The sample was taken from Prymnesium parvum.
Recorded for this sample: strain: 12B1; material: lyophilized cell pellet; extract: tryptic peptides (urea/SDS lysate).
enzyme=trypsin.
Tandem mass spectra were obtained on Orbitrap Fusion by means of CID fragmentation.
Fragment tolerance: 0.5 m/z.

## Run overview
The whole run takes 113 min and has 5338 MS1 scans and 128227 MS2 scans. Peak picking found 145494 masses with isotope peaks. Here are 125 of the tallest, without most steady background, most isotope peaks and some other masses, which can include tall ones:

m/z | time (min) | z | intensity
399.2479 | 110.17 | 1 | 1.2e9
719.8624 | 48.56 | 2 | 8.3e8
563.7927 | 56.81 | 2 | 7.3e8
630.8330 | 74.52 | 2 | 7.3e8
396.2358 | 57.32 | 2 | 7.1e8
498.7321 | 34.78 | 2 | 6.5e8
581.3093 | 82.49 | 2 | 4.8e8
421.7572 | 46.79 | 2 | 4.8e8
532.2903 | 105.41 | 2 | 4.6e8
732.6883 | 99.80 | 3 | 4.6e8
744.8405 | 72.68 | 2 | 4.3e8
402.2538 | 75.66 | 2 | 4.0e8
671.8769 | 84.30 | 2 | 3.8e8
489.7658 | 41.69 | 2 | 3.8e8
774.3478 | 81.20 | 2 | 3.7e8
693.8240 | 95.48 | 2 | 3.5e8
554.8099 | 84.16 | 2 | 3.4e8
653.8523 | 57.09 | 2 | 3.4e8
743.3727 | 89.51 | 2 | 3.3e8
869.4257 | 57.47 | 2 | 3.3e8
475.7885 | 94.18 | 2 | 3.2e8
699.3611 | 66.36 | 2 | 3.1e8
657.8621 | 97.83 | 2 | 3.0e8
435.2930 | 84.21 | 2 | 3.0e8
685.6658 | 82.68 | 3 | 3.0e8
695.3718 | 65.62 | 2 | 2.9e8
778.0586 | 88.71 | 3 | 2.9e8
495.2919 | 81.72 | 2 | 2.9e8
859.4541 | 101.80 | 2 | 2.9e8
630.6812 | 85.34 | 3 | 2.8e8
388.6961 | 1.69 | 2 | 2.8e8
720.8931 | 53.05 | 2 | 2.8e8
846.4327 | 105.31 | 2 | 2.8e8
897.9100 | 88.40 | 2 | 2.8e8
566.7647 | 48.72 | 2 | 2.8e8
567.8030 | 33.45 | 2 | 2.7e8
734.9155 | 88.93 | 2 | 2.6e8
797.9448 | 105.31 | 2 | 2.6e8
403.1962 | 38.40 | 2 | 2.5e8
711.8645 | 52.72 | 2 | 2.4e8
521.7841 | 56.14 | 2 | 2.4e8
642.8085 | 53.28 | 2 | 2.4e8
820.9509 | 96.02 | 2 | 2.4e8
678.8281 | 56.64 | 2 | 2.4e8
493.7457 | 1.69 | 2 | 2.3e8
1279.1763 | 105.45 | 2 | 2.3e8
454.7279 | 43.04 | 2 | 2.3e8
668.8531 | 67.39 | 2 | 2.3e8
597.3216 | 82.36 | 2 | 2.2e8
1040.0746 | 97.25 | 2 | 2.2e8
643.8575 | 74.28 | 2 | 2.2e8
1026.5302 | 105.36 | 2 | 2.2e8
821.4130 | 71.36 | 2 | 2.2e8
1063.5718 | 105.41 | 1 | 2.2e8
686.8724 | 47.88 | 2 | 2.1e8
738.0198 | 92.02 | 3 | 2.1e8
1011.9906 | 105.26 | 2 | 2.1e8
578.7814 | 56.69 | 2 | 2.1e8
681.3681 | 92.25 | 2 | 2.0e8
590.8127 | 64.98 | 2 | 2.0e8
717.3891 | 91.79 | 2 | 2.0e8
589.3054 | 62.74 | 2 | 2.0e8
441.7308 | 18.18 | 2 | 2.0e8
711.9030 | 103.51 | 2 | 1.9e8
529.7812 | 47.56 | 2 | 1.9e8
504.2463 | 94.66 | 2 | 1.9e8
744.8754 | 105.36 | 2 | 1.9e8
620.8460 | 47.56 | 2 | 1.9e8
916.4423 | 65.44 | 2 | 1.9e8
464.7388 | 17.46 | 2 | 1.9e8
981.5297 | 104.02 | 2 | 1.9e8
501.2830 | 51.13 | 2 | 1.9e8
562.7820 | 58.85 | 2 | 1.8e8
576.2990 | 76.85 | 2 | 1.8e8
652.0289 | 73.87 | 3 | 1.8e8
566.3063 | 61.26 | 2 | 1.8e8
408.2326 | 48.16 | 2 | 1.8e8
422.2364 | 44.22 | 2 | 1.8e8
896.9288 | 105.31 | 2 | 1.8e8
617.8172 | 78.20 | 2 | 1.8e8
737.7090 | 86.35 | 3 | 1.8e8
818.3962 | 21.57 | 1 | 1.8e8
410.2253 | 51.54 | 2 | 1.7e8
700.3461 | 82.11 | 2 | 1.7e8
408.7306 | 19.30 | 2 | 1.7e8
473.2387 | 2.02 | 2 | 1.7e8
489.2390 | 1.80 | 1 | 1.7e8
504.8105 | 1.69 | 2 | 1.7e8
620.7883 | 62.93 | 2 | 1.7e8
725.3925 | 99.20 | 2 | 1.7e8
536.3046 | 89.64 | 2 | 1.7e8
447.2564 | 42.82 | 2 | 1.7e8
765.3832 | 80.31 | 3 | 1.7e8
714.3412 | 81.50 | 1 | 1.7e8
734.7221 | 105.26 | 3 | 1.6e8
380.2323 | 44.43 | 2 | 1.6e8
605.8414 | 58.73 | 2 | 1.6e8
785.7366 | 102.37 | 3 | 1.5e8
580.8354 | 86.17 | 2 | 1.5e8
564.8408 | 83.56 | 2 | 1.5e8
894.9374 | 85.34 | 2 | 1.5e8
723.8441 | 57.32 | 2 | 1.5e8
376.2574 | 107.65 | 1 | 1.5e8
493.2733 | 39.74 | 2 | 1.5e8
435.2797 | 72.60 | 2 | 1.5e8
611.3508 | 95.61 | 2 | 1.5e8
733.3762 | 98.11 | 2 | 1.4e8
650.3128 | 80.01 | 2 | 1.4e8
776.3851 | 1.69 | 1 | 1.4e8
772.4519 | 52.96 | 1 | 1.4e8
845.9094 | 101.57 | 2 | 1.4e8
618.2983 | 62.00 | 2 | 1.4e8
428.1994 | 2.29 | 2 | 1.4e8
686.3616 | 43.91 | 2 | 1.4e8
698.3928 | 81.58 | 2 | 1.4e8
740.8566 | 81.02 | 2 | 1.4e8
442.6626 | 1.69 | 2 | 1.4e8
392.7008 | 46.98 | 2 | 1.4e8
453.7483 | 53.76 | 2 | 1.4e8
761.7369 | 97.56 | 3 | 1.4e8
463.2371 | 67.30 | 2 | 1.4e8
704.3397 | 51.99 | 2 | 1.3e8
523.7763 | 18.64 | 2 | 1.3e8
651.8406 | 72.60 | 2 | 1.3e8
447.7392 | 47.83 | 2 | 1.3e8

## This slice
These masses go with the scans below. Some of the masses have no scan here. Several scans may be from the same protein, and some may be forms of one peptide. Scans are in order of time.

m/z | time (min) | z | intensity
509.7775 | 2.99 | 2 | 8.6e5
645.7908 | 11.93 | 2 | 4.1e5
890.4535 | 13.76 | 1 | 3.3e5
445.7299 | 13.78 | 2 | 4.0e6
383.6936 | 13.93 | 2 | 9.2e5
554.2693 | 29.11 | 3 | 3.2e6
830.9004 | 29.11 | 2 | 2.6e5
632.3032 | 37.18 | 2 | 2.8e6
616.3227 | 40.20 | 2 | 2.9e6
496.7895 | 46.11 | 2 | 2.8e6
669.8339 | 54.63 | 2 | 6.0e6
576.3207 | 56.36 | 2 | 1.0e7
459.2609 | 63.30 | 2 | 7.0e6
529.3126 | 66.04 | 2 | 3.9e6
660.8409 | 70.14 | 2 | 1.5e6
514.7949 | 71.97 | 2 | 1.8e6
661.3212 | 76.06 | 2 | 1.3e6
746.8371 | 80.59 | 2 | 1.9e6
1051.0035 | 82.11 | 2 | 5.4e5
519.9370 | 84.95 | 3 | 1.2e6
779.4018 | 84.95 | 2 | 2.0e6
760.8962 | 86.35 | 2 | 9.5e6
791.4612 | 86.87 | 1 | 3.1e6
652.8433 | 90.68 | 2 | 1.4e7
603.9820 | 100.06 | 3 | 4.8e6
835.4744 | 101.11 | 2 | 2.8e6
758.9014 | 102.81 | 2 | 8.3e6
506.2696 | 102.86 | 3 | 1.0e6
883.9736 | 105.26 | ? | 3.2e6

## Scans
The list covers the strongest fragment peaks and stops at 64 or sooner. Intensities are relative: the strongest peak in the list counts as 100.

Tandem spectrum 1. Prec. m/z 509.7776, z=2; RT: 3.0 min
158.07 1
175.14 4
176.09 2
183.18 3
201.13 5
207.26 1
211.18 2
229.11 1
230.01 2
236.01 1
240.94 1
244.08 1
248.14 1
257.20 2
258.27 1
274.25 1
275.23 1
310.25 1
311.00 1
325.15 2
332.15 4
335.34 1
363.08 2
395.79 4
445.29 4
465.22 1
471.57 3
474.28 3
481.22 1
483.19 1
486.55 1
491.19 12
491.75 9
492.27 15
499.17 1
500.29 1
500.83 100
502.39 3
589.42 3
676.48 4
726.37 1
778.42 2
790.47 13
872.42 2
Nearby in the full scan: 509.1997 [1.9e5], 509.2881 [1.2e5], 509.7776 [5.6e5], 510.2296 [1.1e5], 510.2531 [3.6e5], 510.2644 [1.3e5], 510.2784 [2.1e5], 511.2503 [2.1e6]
Rank 1: EVNSSGIGKK, probability 99%
Protein: Serine hydroxymethyltransferase (AB1Y20_017475, A0AB34JP43)
Fragment assignments: 201.13 -> a2, 332.15 -> y3, 395.79 -> y8++, 445.29 -> y4, 500.83 -> p-H2O++, 502.39 -> y5, 589.42 -> y6, 676.48 -> y7, 790.47 -> y8

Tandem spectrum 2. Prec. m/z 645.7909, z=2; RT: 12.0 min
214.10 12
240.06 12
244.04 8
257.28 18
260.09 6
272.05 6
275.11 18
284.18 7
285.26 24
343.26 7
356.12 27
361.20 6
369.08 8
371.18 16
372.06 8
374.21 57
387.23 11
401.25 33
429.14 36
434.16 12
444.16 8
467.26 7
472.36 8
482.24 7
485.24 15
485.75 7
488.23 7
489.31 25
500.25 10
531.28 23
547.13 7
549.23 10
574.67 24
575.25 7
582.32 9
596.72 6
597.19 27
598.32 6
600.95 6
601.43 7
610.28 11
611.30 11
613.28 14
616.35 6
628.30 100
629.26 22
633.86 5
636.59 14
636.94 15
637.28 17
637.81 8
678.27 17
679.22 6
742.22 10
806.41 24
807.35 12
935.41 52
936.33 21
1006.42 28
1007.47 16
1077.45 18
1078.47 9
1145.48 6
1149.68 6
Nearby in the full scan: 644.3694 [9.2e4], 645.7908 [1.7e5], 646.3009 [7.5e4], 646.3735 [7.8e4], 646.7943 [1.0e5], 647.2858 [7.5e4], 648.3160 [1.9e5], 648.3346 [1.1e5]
Rank 1: AAAAAEQEDDATK, probability 99%
Protein: E1 ubiquitin-activating enzyme (AB1Y20_007179, A0AB34IWQ4)
Fragment assignments: 214.10 -> b3, 285.26 -> b4, 356.12 -> b5, 434.16 -> y4, 467.26 -> b6-H2O, 485.24 -> b6, 531.28 -> y5-H2O, 549.23 -> y5, 574.67 -> y11++, 610.28 -> y12++, 613.28 -> b7, 636.94 -> p-H2O++, 678.27 -> y6, 679.22 -> y6 isotope, 742.22 -> b8, 806.41 -> y7, 807.35 -> y7 isotope, 935.41 -> y8, 936.33 -> y8 isotope, 1006.42 -> y9, 1007.47 -> y9 isotope, 1077.45 -> y10, 1078.47 -> y10 isotope

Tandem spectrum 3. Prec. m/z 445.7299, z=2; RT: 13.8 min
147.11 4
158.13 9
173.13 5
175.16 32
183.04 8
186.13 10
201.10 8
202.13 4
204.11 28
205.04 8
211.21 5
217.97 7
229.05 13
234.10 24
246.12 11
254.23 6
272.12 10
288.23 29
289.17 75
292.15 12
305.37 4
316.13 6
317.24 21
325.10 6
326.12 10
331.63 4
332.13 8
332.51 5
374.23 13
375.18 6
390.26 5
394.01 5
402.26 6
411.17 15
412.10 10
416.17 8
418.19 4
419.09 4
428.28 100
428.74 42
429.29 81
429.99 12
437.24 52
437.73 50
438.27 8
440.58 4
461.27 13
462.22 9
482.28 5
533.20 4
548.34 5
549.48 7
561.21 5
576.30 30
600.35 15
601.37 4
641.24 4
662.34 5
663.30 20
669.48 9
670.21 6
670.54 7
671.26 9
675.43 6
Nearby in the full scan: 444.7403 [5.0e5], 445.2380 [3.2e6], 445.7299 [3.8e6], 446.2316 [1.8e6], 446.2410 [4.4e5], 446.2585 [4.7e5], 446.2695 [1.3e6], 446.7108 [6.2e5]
Against scan 1, the neutral mass is about 128.10 Da lighter. Moved by the same mass: scan 1's y3 to 204.11 (y2 here), y4 to 317.24 (y3 here), y5 to 374.23 (y4 here), y6 to 461.27 (y5 here), y7 to 548.34 (y6 here).
Rank 1: EVNSSGIGK, probability 99%
Protein: Serine hydroxymethyltransferase (AB1Y20_017475, A0AB34JP43)
Fragment assignments: 147.11 -> y1, 186.13 -> y2-H2O, 201.10 -> a2, 204.11 -> y2, 229.05 -> b2, 317.24 -> y3, 325.10 -> b3-H2O, 326.12 -> b3-NH3, 331.63 -> y7++, 374.23 -> y4, 461.27 -> y5, 548.34 -> y6, 662.34 -> y7, 670.21 -> b7-NH3

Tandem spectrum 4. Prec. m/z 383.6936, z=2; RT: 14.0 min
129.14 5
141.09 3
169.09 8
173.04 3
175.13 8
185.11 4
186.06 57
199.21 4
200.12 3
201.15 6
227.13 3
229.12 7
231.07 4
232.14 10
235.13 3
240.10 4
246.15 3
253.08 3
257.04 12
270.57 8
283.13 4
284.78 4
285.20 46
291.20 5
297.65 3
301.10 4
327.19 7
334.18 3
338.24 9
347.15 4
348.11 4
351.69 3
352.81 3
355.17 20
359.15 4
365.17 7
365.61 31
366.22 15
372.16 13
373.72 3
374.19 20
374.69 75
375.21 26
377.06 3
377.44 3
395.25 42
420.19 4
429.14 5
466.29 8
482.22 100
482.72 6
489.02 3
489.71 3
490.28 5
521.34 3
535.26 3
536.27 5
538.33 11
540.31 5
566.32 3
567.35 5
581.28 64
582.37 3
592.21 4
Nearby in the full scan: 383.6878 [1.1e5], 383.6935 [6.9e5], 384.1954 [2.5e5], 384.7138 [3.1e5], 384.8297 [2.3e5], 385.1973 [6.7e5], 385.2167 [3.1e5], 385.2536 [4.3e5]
Rank 1: ANVSYGR, probability 99%
Protein: E1 ubiquitin-activating enzyme (AB1Y20_007179, A0AB34IWQ4)
Fragment assignments: 169.09 -> b2-NH3, 175.13 -> y1, 186.06 -> b2, 232.14 -> y2, 257.04 -> a3, 285.20 -> b3, 355.17 -> b4-NH3, 372.16 -> b4, 374.69 -> p-H2O++, 395.25 -> y3, 482.22 -> y4, 535.26 -> b5, 581.28 -> y5, 582.37 -> y5 isotope, 592.21 -> b6

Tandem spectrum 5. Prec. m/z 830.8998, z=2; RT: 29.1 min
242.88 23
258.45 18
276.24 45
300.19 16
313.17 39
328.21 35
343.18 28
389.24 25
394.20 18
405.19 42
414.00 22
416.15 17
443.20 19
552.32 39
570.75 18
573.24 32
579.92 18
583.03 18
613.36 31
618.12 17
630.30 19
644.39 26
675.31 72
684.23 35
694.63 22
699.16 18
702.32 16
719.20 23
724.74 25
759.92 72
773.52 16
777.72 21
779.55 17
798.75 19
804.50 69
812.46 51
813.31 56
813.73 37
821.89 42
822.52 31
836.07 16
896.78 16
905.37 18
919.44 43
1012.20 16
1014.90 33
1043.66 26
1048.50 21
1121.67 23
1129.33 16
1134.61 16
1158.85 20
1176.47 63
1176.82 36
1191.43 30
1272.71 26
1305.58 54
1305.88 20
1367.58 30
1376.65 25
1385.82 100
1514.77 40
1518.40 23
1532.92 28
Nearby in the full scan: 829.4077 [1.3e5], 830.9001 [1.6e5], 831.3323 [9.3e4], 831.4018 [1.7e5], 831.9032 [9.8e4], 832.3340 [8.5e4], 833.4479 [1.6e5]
Against scan 2, the neutral mass is about 370.22 Da heavier. The peaks in common include that scan's b7. Moved by the same mass: that scan's y4 to 804.50 (y7 here), y5 to 919.44 (y8 here), y6 to 1048.50 (y9 here), y7 to 1176.47 (y10 here), y8 to 1305.58 (y11 here).
Rank 1: AAAAAEQEDDATKIEK, probability 99%
Protein: E1 ubiquitin-activating enzyme (AB1Y20_007179, A0AB34IWQ4)
Fragment assignments: 276.24 -> y2, 328.21 -> a5, 389.24 -> y3, 613.36 -> b7, 724.74 -> y13++, 759.92 -> y14++, 804.50 -> y7, 821.89 -> p-H2O++, 919.44 -> y8, 1043.66 -> b11, 1048.50 -> y9, 1176.47 -> y10, 1272.71 -> b13, 1305.58 -> y11, 1367.58 -> b14-H2O, 1376.65 -> y12, 1385.82 -> b14, 1514.77 -> b15

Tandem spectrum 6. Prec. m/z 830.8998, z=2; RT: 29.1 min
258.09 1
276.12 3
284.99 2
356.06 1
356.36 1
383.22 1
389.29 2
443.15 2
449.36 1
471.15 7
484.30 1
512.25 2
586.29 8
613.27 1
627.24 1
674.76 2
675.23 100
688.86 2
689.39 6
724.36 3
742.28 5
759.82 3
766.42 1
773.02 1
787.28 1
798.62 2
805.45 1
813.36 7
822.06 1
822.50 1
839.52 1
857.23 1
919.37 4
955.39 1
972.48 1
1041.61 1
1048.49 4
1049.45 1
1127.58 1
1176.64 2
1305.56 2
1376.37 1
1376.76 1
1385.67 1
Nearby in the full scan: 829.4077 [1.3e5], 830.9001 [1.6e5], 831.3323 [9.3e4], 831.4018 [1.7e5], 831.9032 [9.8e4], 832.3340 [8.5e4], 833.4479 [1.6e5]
Same precursor as scan 5 and at about the same time. Recurring here: scan 5's y2, y8, y9, y10, y11 and y14++.
Rank 1: AAAAAEQEDDATKIEK, probability 99%
Protein: E1 ubiquitin-activating enzyme (AB1Y20_007179, A0AB34IWQ4)
Fragment assignments: 276.12 -> y2, 689.39 -> y6, 742.28 -> b8, 759.82 -> y14++, 919.37 -> y8, 1048.49 -> y9, 1049.45 -> y9 isotope, 1176.64 -> y10, 1305.56 -> y11

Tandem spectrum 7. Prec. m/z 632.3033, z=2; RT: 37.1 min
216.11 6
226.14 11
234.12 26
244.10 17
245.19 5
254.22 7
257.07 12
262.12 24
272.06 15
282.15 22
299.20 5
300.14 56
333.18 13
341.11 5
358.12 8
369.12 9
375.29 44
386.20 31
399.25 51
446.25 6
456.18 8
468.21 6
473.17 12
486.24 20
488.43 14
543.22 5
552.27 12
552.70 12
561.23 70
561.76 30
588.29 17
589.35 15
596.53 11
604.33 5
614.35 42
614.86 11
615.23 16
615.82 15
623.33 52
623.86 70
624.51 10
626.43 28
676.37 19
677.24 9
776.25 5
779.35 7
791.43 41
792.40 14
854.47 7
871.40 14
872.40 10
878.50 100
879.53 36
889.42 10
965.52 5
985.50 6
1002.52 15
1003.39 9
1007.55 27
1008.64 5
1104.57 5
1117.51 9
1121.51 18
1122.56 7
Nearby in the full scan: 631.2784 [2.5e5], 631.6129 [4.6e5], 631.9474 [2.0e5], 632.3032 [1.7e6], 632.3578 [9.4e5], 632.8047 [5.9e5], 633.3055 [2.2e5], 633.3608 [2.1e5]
Rank 1: AANESDSTILDK, probability 99%
Protein: E1 ubiquitin-activating enzyme (AB1Y20_007179, A0AB34IWQ4)
Fragment assignments: 244.10 -> y2-H2O, 257.07 -> b3, 262.12 -> y2, 358.12 -> a4 or y3-NH3, 369.12 -> b4-NH3, 375.29 -> y3, 386.20 -> b4, 456.18 -> b5-NH3, 473.17 -> b5, 488.43 -> y4, 561.23 -> y10++, 588.29 -> b6, 589.35 -> y5, 623.33 -> p-H2O++, 676.37 -> y6, 677.24 -> y6 isotope, 776.25 -> b8, 791.43 -> y7, 792.40 -> y7 isotope, 871.40 -> b9-H2O, 878.50 -> y8, 879.53 -> y8 isotope, 889.42 -> b9, 985.50 -> b10-NH3, 1002.52 -> b10, 1003.39 -> b10 isotope, 1007.55 -> y9, 1008.64 -> y9 isotope, 1104.57 -> y10-NH3, 1117.51 -> b11, 1121.51 -> y10, 1122.56 -> y10 isotope

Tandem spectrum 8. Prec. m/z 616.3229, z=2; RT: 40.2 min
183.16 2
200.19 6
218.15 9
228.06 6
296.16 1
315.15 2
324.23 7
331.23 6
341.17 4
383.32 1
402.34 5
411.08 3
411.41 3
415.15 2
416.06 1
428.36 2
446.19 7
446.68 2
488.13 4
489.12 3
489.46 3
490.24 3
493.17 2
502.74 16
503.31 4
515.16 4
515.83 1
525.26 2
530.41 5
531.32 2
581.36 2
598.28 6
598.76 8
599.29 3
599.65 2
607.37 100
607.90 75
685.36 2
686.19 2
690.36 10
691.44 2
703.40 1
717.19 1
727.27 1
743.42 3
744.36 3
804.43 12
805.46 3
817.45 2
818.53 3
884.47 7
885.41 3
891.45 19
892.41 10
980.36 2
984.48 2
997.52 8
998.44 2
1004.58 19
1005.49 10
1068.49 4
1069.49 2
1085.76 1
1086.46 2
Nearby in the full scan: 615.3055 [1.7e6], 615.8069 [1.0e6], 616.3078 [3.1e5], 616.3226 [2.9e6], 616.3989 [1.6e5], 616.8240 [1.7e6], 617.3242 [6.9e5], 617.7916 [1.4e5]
Rank 1: QVLSNC(cam)QALAK, probability 99%
Protein: Serine hydroxymethyltransferase (AB1Y20_017475, A0AB34JP43)
Fragment assignments: 218.15 -> y2, 228.06 -> b2, 324.23 -> b3-NH3, 331.23 -> y3, 341.17 -> b3, 402.34 -> y4, 446.19 -> y8++, 502.74 -> y9++, 530.41 -> y5, 531.32 -> y5 isotope, 607.37 -> p-H2O++, 685.36 -> b6-NH3, 690.36 -> y6, 691.44 -> y6 isotope, 804.43 -> y7, 805.46 -> y7 isotope, 884.47 -> b8-NH3, 885.41 -> b8-NH3 isotope, 891.45 -> y8, 892.41 -> y8 isotope, 997.52 -> b9-NH3, 998.44 -> b9-NH3 isotope, 1004.58 -> y9, 1005.49 -> y9 isotope, 1068.49 -> b10-NH3, 1069.49 -> b10-NH3 isotope

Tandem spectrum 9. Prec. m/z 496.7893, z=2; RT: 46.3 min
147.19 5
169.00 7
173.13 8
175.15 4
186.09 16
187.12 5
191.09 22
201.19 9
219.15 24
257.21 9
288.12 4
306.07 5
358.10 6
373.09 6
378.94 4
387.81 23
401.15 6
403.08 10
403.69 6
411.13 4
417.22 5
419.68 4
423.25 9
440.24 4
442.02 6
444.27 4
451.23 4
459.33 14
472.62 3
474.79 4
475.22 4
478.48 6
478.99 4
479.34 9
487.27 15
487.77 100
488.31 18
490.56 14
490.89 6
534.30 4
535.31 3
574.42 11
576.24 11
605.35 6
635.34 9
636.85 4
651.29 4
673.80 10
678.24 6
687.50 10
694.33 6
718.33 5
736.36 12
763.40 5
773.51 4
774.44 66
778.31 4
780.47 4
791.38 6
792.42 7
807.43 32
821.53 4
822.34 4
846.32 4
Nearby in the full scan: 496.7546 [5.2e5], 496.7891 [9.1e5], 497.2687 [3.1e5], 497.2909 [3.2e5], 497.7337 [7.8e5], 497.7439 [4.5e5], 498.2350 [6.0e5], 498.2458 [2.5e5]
Rank 1: FASIDALKK, probability 99%
Protein: Serine hydroxymethyltransferase (AB1Y20_017475, A0AB34JP43)
Fragment assignments: 147.19 -> y1, 191.09 -> a2, 201.19 -> b2-H2O, 219.15 -> b2, 257.21 -> y2-H2O, 288.12 -> b3-H2O, 306.07 -> b3, 387.81 -> y7++, 401.15 -> b4-H2O, 423.25 -> y8++, 459.33 -> y4, 487.77 -> p-H2O++, 534.30 -> b5, 574.42 -> y5, 605.35 -> b6, 687.50 -> y6, 718.33 -> b7, 774.44 -> y7

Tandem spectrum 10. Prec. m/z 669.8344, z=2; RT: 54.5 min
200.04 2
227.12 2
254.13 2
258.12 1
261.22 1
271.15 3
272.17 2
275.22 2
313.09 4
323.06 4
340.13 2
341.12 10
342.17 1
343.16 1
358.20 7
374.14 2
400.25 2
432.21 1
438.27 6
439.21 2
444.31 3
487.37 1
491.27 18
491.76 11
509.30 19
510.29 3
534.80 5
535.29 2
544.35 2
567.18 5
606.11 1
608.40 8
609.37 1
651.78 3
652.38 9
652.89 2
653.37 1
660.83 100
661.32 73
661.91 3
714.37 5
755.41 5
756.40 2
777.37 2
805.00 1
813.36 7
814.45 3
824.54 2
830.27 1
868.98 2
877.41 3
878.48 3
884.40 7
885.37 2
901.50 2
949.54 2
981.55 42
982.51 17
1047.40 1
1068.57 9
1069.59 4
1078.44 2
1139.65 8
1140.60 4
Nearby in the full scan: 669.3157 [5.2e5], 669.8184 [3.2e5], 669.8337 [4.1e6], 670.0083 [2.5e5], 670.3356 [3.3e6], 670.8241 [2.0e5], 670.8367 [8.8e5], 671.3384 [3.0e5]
Rank 1: QAASPEFVAYQK, probability 99%
Protein: Serine hydroxymethyltransferase (AB1Y20_017475, A0AB34JP43)
Fragment assignments: 200.04 -> b2, 254.13 -> b3-NH3, 271.15 -> b3, 275.22 -> y2, 341.12 -> b4-NH3, 358.20 -> b4, 491.27 -> y4-H2O or y8++, 509.30 -> y4, 510.29 -> y4 isotope, 534.80 -> y9++, 567.18 -> b6-NH3, 608.40 -> y5, 609.37 -> y5 isotope, 660.83 -> p-H2O++, 714.37 -> b7-NH3, 755.41 -> y6, 756.40 -> y6 isotope, 813.36 -> b8-NH3, 814.45 -> b8-NH3 isotope, 901.50 -> b9, 981.55 -> y8, 982.51 -> y8 isotope, 1068.57 -> y9, 1069.59 -> y9 isotope, 1139.65 -> y10, 1140.60 -> y10 isotope

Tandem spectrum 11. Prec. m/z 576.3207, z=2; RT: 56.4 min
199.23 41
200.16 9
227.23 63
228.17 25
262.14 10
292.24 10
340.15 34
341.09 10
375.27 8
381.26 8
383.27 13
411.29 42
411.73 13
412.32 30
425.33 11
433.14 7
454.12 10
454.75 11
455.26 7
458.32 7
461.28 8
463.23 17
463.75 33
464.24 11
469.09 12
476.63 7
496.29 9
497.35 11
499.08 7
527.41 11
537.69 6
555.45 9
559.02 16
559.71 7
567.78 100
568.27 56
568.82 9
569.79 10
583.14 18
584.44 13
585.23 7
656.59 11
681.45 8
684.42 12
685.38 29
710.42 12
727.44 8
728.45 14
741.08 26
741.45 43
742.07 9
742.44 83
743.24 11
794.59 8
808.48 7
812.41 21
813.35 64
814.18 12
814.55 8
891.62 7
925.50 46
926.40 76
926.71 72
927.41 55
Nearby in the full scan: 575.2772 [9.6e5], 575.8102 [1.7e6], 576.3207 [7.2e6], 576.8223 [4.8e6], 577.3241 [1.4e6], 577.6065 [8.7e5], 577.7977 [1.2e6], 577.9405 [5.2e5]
Rank 1: IIIAGTSAYSR, probability 99%
Protein: Serine hydroxymethyltransferase (AB1Y20_017475, A0AB34JP43)
Fragment assignments: 199.23 -> a2, 227.23 -> b2, 262.14 -> y2, 292.24 -> y5++, 340.15 -> b3, 383.27 -> a4, 411.29 -> b4, 425.33 -> y3, 463.23 -> y9++, 496.29 -> y4, 568.27 -> p-NH3++, 583.14 -> y5, 656.59 -> b7, 684.42 -> y6, 727.44 -> b8, 741.45 -> y7, 812.41 -> y8, 925.50 -> y9

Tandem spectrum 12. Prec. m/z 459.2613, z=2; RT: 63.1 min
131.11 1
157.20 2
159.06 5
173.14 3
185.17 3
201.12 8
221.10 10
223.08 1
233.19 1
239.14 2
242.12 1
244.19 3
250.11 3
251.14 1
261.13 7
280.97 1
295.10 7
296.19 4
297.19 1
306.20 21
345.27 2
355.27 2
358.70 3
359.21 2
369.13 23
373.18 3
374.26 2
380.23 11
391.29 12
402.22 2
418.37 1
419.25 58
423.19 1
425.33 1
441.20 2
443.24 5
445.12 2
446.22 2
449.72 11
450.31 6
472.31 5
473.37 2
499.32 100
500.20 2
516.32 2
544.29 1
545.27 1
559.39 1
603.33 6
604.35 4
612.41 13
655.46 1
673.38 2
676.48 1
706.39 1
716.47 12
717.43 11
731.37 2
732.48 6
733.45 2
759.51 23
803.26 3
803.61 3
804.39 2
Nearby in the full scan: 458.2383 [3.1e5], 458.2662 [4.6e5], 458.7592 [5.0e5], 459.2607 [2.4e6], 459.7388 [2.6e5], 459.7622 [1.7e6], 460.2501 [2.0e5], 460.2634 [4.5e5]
Rank 1: SAFIPGGIR, probability 99%
Protein: Serine hydroxymethyltransferase (AB1Y20_017475, A0AB34JP43)
Fragment assignments: 159.06 -> b2, 306.20 -> b3, 380.23 -> y7++, 391.29 -> a4, 402.22 -> y4, 419.25 -> b4, 450.31 -> p-H2O++, 499.32 -> y5, 500.20 -> y5 isotope, 612.41 -> y6, 759.51 -> y7

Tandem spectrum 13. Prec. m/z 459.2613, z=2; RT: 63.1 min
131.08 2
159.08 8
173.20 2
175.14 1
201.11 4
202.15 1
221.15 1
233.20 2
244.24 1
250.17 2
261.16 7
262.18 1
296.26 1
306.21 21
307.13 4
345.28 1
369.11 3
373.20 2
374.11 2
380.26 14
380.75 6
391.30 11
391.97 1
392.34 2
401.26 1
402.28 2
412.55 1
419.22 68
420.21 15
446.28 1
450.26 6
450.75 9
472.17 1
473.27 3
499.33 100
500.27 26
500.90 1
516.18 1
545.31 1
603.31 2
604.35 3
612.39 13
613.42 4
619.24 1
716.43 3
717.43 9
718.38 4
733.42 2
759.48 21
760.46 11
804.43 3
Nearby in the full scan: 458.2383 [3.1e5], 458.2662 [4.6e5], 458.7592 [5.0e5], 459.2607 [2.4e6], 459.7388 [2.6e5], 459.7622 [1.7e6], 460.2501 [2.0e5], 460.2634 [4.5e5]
The same precursor as scan 12 and at about the same time. Shared peaks include scan 12's b2, b3, b4, y4, y5, y6, y7 and y7++.
Rank 1: SAFIPGGIR, probability 99%
Protein: Serine hydroxymethyltransferase (AB1Y20_017475, A0AB34JP43)
Fragment assignments: 159.08 -> b2, 175.14 -> y1, 250.17 -> y5++, 306.21 -> b3, 345.28 -> y3, 380.26 -> y7++, 391.30 -> a4, 402.28 -> y4, 419.22 -> b4, 420.21 -> b4 isotope, 450.26 -> p-H2O++, 499.33 -> y5, 500.27 -> y5 isotope, 612.39 -> y6, 613.42 -> y6 isotope, 759.48 -> y7, 760.46 -> y7 isotope

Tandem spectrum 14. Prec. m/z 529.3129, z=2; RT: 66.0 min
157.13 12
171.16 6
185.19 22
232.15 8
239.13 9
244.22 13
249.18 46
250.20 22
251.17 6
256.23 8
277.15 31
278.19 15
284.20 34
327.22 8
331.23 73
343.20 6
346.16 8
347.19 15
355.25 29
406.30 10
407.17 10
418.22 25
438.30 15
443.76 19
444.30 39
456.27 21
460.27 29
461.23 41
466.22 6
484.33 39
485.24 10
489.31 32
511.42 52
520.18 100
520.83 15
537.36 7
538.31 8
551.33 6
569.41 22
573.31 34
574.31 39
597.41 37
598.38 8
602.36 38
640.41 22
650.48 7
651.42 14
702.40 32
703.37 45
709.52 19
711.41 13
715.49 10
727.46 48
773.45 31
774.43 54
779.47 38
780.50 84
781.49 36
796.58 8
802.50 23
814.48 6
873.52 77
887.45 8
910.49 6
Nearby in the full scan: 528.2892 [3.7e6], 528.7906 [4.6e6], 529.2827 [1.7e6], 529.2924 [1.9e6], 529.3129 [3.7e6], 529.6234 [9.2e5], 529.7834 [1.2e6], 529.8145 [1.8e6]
Rank 1: AIASLLASSPK, probability 99%
Protein: E1 ubiquitin-activating enzyme (AB1Y20_007179, A0AB34IWQ4)
Fragment assignments: 157.13 -> a2, 185.19 -> b2, 239.13 -> b3-NH3, 244.22 -> y2, 256.23 -> b3, 331.23 -> y3, 343.20 -> b4, 418.22 -> y4, 438.30 -> b5-H2O, 456.27 -> b5, 489.31 -> y5, 520.18 -> p-H2O++, 551.33 -> b6-H2O, 569.41 -> b6, 602.36 -> y6, 640.41 -> b7, 709.52 -> b8-H2O, 715.49 -> y7, 727.46 -> b8, 796.58 -> b9-H2O, 802.50 -> y8, 814.48 -> b9, 873.52 -> y9

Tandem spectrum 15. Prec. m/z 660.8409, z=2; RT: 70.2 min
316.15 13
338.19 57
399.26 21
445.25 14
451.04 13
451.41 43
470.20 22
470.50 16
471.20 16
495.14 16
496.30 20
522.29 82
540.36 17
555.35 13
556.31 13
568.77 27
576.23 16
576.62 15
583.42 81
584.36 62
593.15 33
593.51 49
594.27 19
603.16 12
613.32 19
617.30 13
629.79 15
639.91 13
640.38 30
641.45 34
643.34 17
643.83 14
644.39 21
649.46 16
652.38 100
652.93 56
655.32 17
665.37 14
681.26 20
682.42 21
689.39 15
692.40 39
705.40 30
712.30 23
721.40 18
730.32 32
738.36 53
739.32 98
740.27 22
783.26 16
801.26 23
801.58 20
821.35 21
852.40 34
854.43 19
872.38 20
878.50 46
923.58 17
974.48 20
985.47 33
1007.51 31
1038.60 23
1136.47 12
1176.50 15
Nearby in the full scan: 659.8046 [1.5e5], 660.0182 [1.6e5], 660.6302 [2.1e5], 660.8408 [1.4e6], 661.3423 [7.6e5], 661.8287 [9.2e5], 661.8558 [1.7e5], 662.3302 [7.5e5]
Rank 1: AVLDALGSVM(ox)SNK, probability 99%
Protein: Serine hydroxymethyltransferase (AB1Y20_017475, A0AB34JP43)
Fragment assignments: 399.26 -> b4, 470.20 -> b5, 495.14 -> y4, 576.23 -> y5-H2O or y11++, 583.42 -> b6, 640.38 -> b7, 681.26 -> y6, 738.36 -> y7

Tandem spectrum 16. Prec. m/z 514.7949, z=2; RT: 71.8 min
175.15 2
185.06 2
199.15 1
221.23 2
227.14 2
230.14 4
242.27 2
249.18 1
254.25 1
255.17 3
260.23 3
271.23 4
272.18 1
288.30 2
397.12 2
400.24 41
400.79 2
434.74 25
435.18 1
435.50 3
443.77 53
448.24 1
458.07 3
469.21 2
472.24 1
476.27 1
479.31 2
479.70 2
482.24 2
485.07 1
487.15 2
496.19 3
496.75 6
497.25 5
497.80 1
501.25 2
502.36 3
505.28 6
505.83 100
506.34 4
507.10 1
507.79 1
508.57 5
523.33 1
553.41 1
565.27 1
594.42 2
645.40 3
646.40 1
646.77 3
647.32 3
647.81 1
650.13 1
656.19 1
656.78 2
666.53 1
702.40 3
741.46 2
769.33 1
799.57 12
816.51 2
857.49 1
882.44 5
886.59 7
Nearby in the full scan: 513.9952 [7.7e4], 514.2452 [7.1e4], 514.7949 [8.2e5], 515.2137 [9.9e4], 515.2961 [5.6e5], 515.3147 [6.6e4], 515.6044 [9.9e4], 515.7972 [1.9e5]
Rank 1: AASPPVAFLR, probability 99%
Protein: E1 ubiquitin-activating enzyme (AB1Y20_007179, A0AB34IWQ4)
Fragment assignments: 175.15 -> y1, 230.14 -> b3, 271.23 -> y2-NH3, 288.30 -> y2, 400.24 -> y7++, 434.74 -> y8-H2O++, 443.77 -> y8++, 479.31 -> y9++, 505.28 -> b6-H2O, 505.83 -> p-H2O++, 594.42 -> b7, 702.40 -> y6, 741.46 -> b8, 799.57 -> y7, 886.59 -> y8

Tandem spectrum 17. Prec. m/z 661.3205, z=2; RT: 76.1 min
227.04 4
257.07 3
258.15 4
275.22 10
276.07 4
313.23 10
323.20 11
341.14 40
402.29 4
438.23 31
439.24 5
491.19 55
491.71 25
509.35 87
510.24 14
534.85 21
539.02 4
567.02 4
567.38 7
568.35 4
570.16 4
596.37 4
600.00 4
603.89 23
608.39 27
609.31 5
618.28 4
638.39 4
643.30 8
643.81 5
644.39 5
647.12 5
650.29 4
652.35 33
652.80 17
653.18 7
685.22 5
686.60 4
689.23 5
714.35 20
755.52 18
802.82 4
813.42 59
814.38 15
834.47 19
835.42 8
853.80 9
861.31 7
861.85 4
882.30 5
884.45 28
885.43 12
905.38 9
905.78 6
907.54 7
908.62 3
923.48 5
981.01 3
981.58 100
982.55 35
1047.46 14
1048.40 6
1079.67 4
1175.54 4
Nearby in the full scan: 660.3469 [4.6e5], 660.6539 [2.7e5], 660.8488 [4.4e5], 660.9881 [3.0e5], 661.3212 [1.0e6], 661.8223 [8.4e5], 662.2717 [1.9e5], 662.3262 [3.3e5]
Against scan 10, this peptide measures about 17.03 Da lighter. Shared peaks include that scan's y2, y4, y5, y6, y8 and y9++. Moved by the same mass: that scan's b4 to 341.14.
Rank 1: (pyro)-QAASPEFVAYQK, probability 99%
Protein: Serine hydroxymethyltransferase (AB1Y20_017475, A0AB34JP43)
Fragment assignments: 258.15 -> y2-NH3, 275.22 -> y2, 313.23 -> a4, 323.20 -> b4-H2O, 341.14 -> b4, 438.23 -> y3 or b5, 491.19 -> y8++ or y4-H2O, 509.35 -> y4, 510.24 -> y4 isotope, 534.85 -> y9++, 567.38 -> b6, 608.39 -> y5, 609.31 -> y5 isotope, 652.35 -> p-H2O++, 714.35 -> b7, 755.52 -> y6, 813.42 -> b8, 814.38 -> b8 isotope, 884.45 -> y7 or b9, 981.58 -> y8, 982.55 -> y8 isotope, 1047.46 -> b10, 1048.40 -> b10 isotope, 1175.54 -> b11

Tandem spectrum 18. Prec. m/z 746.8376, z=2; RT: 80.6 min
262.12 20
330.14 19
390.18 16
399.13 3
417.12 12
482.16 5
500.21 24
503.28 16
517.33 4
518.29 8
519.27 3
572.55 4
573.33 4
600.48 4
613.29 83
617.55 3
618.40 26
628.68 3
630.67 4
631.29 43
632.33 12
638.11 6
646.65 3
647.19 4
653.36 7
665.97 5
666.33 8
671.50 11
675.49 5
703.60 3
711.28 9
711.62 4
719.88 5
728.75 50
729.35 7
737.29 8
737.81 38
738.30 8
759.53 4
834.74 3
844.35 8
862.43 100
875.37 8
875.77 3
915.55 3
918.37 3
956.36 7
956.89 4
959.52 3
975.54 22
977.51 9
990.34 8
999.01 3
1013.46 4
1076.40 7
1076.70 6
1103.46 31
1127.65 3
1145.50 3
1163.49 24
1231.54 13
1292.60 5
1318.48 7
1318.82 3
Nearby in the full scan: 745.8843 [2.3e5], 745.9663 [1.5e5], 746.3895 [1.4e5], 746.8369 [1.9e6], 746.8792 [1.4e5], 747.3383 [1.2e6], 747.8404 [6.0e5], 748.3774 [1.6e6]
Rank 1: (ac)-TDASTIDEDLQSR, probability 99%
Protein: E1 ubiquitin-activating enzyme (AB1Y20_007179, A0AB34IWQ4)
Fragment assignments: 262.12 -> y2, 330.14 -> b3, 390.18 -> y3, 399.13 -> b4-H2O, 417.12 -> b4, 500.21 -> b5-H2O, 503.28 -> y4, 518.29 -> b5, 519.27 -> b5 isotope, 613.29 -> b6-H2O, 618.40 -> y5, 631.29 -> b6, 632.33 -> b6 isotope, 666.33 -> y12-H2O++, 675.49 -> y12++, 729.35 -> y6-H2O, 737.81 -> p-H2O++, 844.35 -> y7-H2O, 862.43 -> y7, 875.37 -> b8, 975.54 -> y8, 990.34 -> b9, 1103.46 -> b10, 1145.50 -> y10-H2O, 1163.49 -> y10, 1231.54 -> b11, 1318.48 -> b12

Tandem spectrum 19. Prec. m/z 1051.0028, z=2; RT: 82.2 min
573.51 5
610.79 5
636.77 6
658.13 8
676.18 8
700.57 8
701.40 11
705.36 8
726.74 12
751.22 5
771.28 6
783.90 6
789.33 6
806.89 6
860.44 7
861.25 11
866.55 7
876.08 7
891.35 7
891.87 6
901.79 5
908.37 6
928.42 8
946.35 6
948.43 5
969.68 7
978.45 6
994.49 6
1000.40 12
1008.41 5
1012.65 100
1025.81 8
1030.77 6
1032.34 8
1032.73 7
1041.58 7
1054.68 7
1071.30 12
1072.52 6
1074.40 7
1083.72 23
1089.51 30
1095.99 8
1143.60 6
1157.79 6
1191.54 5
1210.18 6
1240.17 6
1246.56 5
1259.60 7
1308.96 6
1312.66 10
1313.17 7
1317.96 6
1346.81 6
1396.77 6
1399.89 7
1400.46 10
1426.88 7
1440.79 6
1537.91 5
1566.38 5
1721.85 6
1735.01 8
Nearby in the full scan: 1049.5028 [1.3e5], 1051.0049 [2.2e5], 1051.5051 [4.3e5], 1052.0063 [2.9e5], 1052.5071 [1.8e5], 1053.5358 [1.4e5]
Rank 1: EVGGM(ox)DALNDAPPLAVSDVSK, probability 90%
Protein: E1 ubiquitin-activating enzyme (AB1Y20_007179, A0AB34IWQ4)
Fragment assignments: 676.18 -> b7, 705.36 -> y7, 771.28 -> b8-H2O, 789.33 -> b8, 1000.40 -> b10-H2O, 1012.65 -> y10, 1071.30 -> b11-H2O, 1083.72 -> y11, 1089.51 -> b11, 1312.66 -> y13, 1396.77 -> b14

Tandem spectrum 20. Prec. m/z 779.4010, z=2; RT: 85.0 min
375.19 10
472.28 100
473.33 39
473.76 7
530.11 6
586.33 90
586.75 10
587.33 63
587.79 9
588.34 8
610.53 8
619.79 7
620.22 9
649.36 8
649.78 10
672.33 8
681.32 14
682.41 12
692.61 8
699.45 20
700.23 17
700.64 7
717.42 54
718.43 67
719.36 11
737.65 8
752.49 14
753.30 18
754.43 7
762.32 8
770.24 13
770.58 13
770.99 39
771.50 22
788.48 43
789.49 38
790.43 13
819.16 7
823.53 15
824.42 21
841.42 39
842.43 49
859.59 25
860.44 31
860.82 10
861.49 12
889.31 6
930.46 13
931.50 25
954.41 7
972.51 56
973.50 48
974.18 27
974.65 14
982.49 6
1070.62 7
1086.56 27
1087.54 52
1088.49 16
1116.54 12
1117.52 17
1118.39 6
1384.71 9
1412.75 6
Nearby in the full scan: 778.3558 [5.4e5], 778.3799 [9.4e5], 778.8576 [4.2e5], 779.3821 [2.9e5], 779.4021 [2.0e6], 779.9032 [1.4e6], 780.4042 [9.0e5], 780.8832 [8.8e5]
Rank 1: SLAAVDAAAAMNPSLR, probability 99%
Protein: E1 ubiquitin-activating enzyme (AB1Y20_007179, A0AB34IWQ4)
Fragment assignments: 375.19 -> y3, 472.28 -> y4, 473.33 -> y4 isotope, 586.33 -> y5, 610.53 -> b7-H2O, 681.32 -> b8-H2O, 699.45 -> b8, 717.42 -> y6, 752.49 -> b9-H2O, 788.48 -> y7, 823.53 -> b10-H2O, 841.42 -> b10, 842.43 -> y8-NH3, 859.59 -> y8, 930.46 -> y9, 954.41 -> b11-H2O, 972.51 -> b11, 1086.56 -> b12, 1116.54 -> y11

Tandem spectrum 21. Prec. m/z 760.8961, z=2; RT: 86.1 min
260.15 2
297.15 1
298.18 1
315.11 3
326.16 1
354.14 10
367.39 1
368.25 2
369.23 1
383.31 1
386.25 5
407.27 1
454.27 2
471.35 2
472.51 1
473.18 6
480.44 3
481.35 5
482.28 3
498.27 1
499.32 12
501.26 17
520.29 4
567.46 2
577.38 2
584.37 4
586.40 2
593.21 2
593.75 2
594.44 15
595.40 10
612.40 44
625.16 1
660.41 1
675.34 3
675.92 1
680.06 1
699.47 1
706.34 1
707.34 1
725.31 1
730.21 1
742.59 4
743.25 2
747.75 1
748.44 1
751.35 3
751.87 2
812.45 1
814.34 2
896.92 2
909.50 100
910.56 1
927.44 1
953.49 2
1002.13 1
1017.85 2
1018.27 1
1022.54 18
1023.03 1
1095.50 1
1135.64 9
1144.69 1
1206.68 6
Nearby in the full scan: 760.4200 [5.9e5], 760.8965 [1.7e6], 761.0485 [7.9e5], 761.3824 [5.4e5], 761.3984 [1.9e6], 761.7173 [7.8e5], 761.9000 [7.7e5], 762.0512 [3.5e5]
Rank 1: NSLALIPSENFTSK, probability 99%
Protein: Serine hydroxymethyltransferase (AB1Y20_017475, A0AB34JP43)
Fragment assignments: 315.11 -> b3, 368.25 -> b4-H2O, 386.25 -> b4, 471.35 -> a5, 481.35 -> b5-H2O, 499.32 -> b5, 584.37 -> a6, 594.44 -> b6-H2O, 612.40 -> b6, 751.87 -> p-H2O++, 909.50 -> y8, 910.56 -> y8 isotope, 1022.54 -> y9, 1135.64 -> y10, 1206.68 -> y11

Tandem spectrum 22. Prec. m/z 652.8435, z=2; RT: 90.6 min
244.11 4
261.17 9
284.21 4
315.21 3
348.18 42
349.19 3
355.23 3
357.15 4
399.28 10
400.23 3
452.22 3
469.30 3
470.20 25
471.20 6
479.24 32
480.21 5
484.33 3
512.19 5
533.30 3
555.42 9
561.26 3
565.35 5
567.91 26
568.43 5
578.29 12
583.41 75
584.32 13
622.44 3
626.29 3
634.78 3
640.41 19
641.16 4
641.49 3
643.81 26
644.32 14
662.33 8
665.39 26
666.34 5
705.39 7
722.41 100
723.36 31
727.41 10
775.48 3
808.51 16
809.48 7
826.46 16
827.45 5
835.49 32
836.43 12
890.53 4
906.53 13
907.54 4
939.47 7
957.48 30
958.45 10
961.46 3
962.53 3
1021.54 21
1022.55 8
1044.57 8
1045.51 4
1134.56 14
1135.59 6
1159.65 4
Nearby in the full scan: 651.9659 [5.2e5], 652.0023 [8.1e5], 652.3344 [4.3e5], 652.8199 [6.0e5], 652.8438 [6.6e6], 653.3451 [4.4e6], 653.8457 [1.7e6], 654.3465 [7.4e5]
Compared with scan 15, the neutral mass is about 15.99 Da lighter. Shared peaks include that scan's b4, b5, b6 and b7. Moved by the same mass: scan 15's y4 to 479.24, y6 to 665.39, y7 to 722.41.
Rank 1: AVLDALGSVMSNK, probability 99%
Protein: Serine hydroxymethyltransferase (AB1Y20_017475, A0AB34JP43)
Fragment assignments: 244.11 -> y2-NH3, 261.17 -> y2, 284.21 -> b3, 348.18 -> y3, 399.28 -> b4, 400.23 -> b4 isotope, 452.22 -> b5-H2O, 470.20 -> b5, 471.20 -> b5 isotope, 479.24 -> y4, 480.21 -> y4 isotope, 555.42 -> a6, 561.26 -> y5-NH3, 565.35 -> b6-H2O, 567.91 -> y11++, 578.29 -> y5, 583.41 -> b6, 584.32 -> b6 isotope, 622.44 -> b7-H2O, 640.41 -> b7, 643.81 -> p-H2O++, 665.39 -> y6, 666.34 -> y6 isotope, 705.39 -> y7-NH3, 722.41 -> y7, 723.36 -> y7 isotope, 727.41 -> b8, 808.51 -> b9-H2O, 809.48 -> b9-H2O isotope, 826.46 -> b9, 827.45 -> b9 isotope, 835.49 -> y8, 836.43 -> y8 isotope, 906.53 -> y9, 907.54 -> y9 isotope, 939.47 -> b10-H2O, 957.48 -> b10, 958.45 -> b10 isotope, 1021.54 -> y10, 1022.55 -> y10 isotope, 1044.57 -> b11, 1045.51 -> b11 isotope, 1134.56 -> y11, 1135.59 -> y11 isotope

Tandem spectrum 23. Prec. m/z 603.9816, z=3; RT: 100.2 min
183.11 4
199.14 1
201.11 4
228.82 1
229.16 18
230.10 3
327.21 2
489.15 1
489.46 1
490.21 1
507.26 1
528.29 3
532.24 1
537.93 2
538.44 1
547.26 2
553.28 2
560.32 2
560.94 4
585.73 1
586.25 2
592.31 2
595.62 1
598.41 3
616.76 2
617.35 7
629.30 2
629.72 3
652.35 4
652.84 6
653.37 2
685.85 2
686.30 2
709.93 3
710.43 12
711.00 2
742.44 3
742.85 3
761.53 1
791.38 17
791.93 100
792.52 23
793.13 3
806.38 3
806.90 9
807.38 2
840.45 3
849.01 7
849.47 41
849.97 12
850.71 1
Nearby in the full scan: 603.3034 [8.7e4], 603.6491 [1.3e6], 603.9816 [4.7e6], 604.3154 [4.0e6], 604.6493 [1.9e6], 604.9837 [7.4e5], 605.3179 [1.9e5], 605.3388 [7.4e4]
Rank 1: IDYDALEASATLFRPK, probability 99%
Protein: Serine hydroxymethyltransferase (AB1Y20_017475, A0AB34JP43)
Fragment assignments: 229.16 -> b2, 652.35 -> y12++, 709.93 -> y13++, 791.38 -> y14++, 792.52 -> a7, 849.01 -> y15++

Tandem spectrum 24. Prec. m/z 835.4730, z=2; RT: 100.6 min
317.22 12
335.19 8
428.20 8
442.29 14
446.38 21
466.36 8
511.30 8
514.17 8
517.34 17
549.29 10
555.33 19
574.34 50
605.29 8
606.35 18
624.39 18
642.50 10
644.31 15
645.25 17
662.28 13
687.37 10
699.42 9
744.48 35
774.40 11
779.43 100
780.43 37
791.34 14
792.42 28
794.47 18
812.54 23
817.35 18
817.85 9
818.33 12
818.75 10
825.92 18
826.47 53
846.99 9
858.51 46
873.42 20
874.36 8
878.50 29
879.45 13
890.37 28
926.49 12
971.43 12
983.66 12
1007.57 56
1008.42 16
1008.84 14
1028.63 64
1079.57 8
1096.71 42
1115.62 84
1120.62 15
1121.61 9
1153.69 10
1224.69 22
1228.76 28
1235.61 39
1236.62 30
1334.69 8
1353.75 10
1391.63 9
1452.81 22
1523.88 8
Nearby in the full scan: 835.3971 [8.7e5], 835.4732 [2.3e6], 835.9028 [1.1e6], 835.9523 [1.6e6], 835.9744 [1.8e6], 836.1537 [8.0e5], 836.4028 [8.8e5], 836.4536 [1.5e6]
Rank 1: AASVLISGLNGLGAEVAK, probability 99%
Protein: E1 ubiquitin-activating enzyme (AB1Y20_007179, A0AB34IWQ4)
Fragment assignments: 317.22 -> y3, 428.20 -> y4-H2O, 442.29 -> b5, 446.38 -> y4, 517.34 -> y5, 555.33 -> b6, 574.34 -> y6, 624.39 -> b7-H2O, 642.50 -> b7, 687.37 -> y7, 699.42 -> b8, 744.48 -> y8, 794.47 -> b9-H2O, 812.54 -> b9, 826.47 -> p-H2O++, 858.51 -> y9, 926.49 -> b10, 983.66 -> b11, 1028.63 -> y11, 1079.57 -> b12-NH3, 1096.71 -> b12, 1115.62 -> y12, 1153.69 -> b13, 1224.69 -> b14, 1228.76 -> y13, 1353.75 -> b15, 1452.81 -> b16, 1523.88 -> b17

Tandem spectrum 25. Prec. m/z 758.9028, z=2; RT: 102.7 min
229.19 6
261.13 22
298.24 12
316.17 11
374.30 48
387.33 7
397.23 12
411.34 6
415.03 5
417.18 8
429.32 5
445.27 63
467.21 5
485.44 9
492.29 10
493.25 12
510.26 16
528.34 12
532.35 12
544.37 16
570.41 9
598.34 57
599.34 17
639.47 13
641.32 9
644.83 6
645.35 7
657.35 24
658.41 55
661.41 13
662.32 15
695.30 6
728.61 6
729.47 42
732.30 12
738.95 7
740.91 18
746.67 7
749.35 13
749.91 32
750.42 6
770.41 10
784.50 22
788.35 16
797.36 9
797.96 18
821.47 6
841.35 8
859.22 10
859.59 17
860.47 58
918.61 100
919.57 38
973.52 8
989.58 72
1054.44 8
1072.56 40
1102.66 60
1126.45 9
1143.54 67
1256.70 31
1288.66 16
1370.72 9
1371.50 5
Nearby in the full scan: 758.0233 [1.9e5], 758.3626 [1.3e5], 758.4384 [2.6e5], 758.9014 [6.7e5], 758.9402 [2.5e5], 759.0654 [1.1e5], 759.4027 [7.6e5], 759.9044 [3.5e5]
Rank 1: VESVLEMANVALNK, probability 99%
Protein: Serine hydroxymethyltransferase (AB1Y20_017475, A0AB34JP43)
Fragment assignments: 229.19 -> b2, 261.13 -> y2, 298.24 -> b3-H2O, 316.17 -> b3, 374.30 -> y3, 387.33 -> a4, 397.23 -> b4-H2O, 445.27 -> y4, 510.26 -> b5-H2O, 528.34 -> b5, 544.37 -> y5, 639.47 -> b6-H2O, 641.32 -> y6-NH3, 645.35 -> y12++, 657.35 -> b6, 658.41 -> y6, 729.47 -> y7, 749.91 -> p-H2O++, 770.41 -> b7-H2O, 788.35 -> b7, 841.35 -> b8-H2O, 859.59 -> b8, 860.47 -> y8, 973.52 -> b9, 989.58 -> y9, 1072.56 -> b10, 1102.66 -> y10, 1143.54 -> b11, 1256.70 -> b12, 1288.66 -> y12, 1370.72 -> b13

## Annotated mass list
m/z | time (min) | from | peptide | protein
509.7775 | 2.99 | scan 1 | EVNSSGIGKK | Serine hydroxymethyltransferase (A0AB34JP43)
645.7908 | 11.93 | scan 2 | AAAAAEQEDDATK | E1 ubiquitin-activating enzyme (A0AB34IWQ4)
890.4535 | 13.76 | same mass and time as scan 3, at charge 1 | EVNSSGIGK | Serine hydroxymethyltransferase (A0AB34JP43)
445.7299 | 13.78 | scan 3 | EVNSSGIGK | Serine hydroxymethyltransferase (A0AB34JP43)
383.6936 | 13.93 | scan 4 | ANVSYGR | E1 ubiquitin-activating enzyme (A0AB34IWQ4)
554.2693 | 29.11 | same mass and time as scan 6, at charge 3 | AAAAAEQEDDATKIEK | E1 ubiquitin-activating enzyme (A0AB34IWQ4)
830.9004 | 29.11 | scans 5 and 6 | AAAAAEQEDDATKIEK | E1 ubiquitin-activating enzyme (A0AB34IWQ4)
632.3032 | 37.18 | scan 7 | AANESDSTILDK | E1 ubiquitin-activating enzyme (A0AB34IWQ4)
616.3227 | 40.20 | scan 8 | QVLSNC(cam)QALAK | Serine hydroxymethyltransferase (A0AB34JP43)
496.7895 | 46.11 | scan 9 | FASIDALKK | Serine hydroxymethyltransferase (A0AB34JP43)
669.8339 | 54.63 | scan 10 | QAASPEFVAYQK | Serine hydroxymethyltransferase (A0AB34JP43)
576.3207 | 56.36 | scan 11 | IIIAGTSAYSR | Serine hydroxymethyltransferase (A0AB34JP43)
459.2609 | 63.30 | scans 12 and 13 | SAFIPGGIR | Serine hydroxymethyltransferase (A0AB34JP43)
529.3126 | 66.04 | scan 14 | AIASLLASSPK | E1 ubiquitin-activating enzyme (A0AB34IWQ4)
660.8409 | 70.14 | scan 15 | AVLDALGSVM(ox)SNK | Serine hydroxymethyltransferase (A0AB34JP43)
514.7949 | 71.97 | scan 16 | AASPPVAFLR | E1 ubiquitin-activating enzyme (A0AB34IWQ4)
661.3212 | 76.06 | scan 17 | (pyro)-QAASPEFVAYQK | Serine hydroxymethyltransferase (A0AB34JP43)
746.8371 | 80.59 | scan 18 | (ac)-TDASTIDEDLQSR | E1 ubiquitin-activating enzyme (A0AB34IWQ4)
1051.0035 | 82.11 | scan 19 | EVGGM(ox)DALNDAPPLAVSDVSK | E1 ubiquitin-activating enzyme (A0AB34IWQ4)
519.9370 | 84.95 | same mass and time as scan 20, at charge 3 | SLAAVDAAAAMNPSLR | E1 ubiquitin-activating enzyme (A0AB34IWQ4)
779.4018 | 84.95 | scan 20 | SLAAVDAAAAMNPSLR | E1 ubiquitin-activating enzyme (A0AB34IWQ4)
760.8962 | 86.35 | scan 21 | NSLALIPSENFTSK | Serine hydroxymethyltransferase (A0AB34JP43)
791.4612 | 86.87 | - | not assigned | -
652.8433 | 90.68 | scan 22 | AVLDALGSVMSNK | Serine hydroxymethyltransferase (A0AB34JP43)
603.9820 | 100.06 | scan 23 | IDYDALEASATLFRPK | Serine hydroxymethyltransferase (A0AB34JP43)
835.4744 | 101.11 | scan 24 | AASVLISGLNGLGAEVAK | E1 ubiquitin-activating enzyme (A0AB34IWQ4)
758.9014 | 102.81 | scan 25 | VESVLEMANVALNK | Serine hydroxymethyltransferase (A0AB34JP43)
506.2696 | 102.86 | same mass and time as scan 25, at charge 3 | VESVLEMANVALNK | Serine hydroxymethyltransferase (A0AB34JP43)
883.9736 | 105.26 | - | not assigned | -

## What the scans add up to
- Scans 1, 3, 8, 9, 10, 11, 12, 13, 15, 17, 21, 22, 23 and 25: 11 peptides of Serine hydroxymethyltransferase (AB1Y20_017475, A0AB34JP43). These scans cover residues 62-88, 197-223, 333-355, 388-401, 409-417, 449-458 and 471-479 of its 501 residues.
- Scans 2, 4, 5, 6, 7, 14, 16, 18, 19, 20 and 24: 10 peptides of E1 ubiquitin-activating enzyme (AB1Y20_007179, A0AB34IWQ4). These scans cover residues 2-14, 29-46, 138-147, 218-238, 316-322, 527-542, 677-688, 801-811 and 838-853 of its 1103 residues.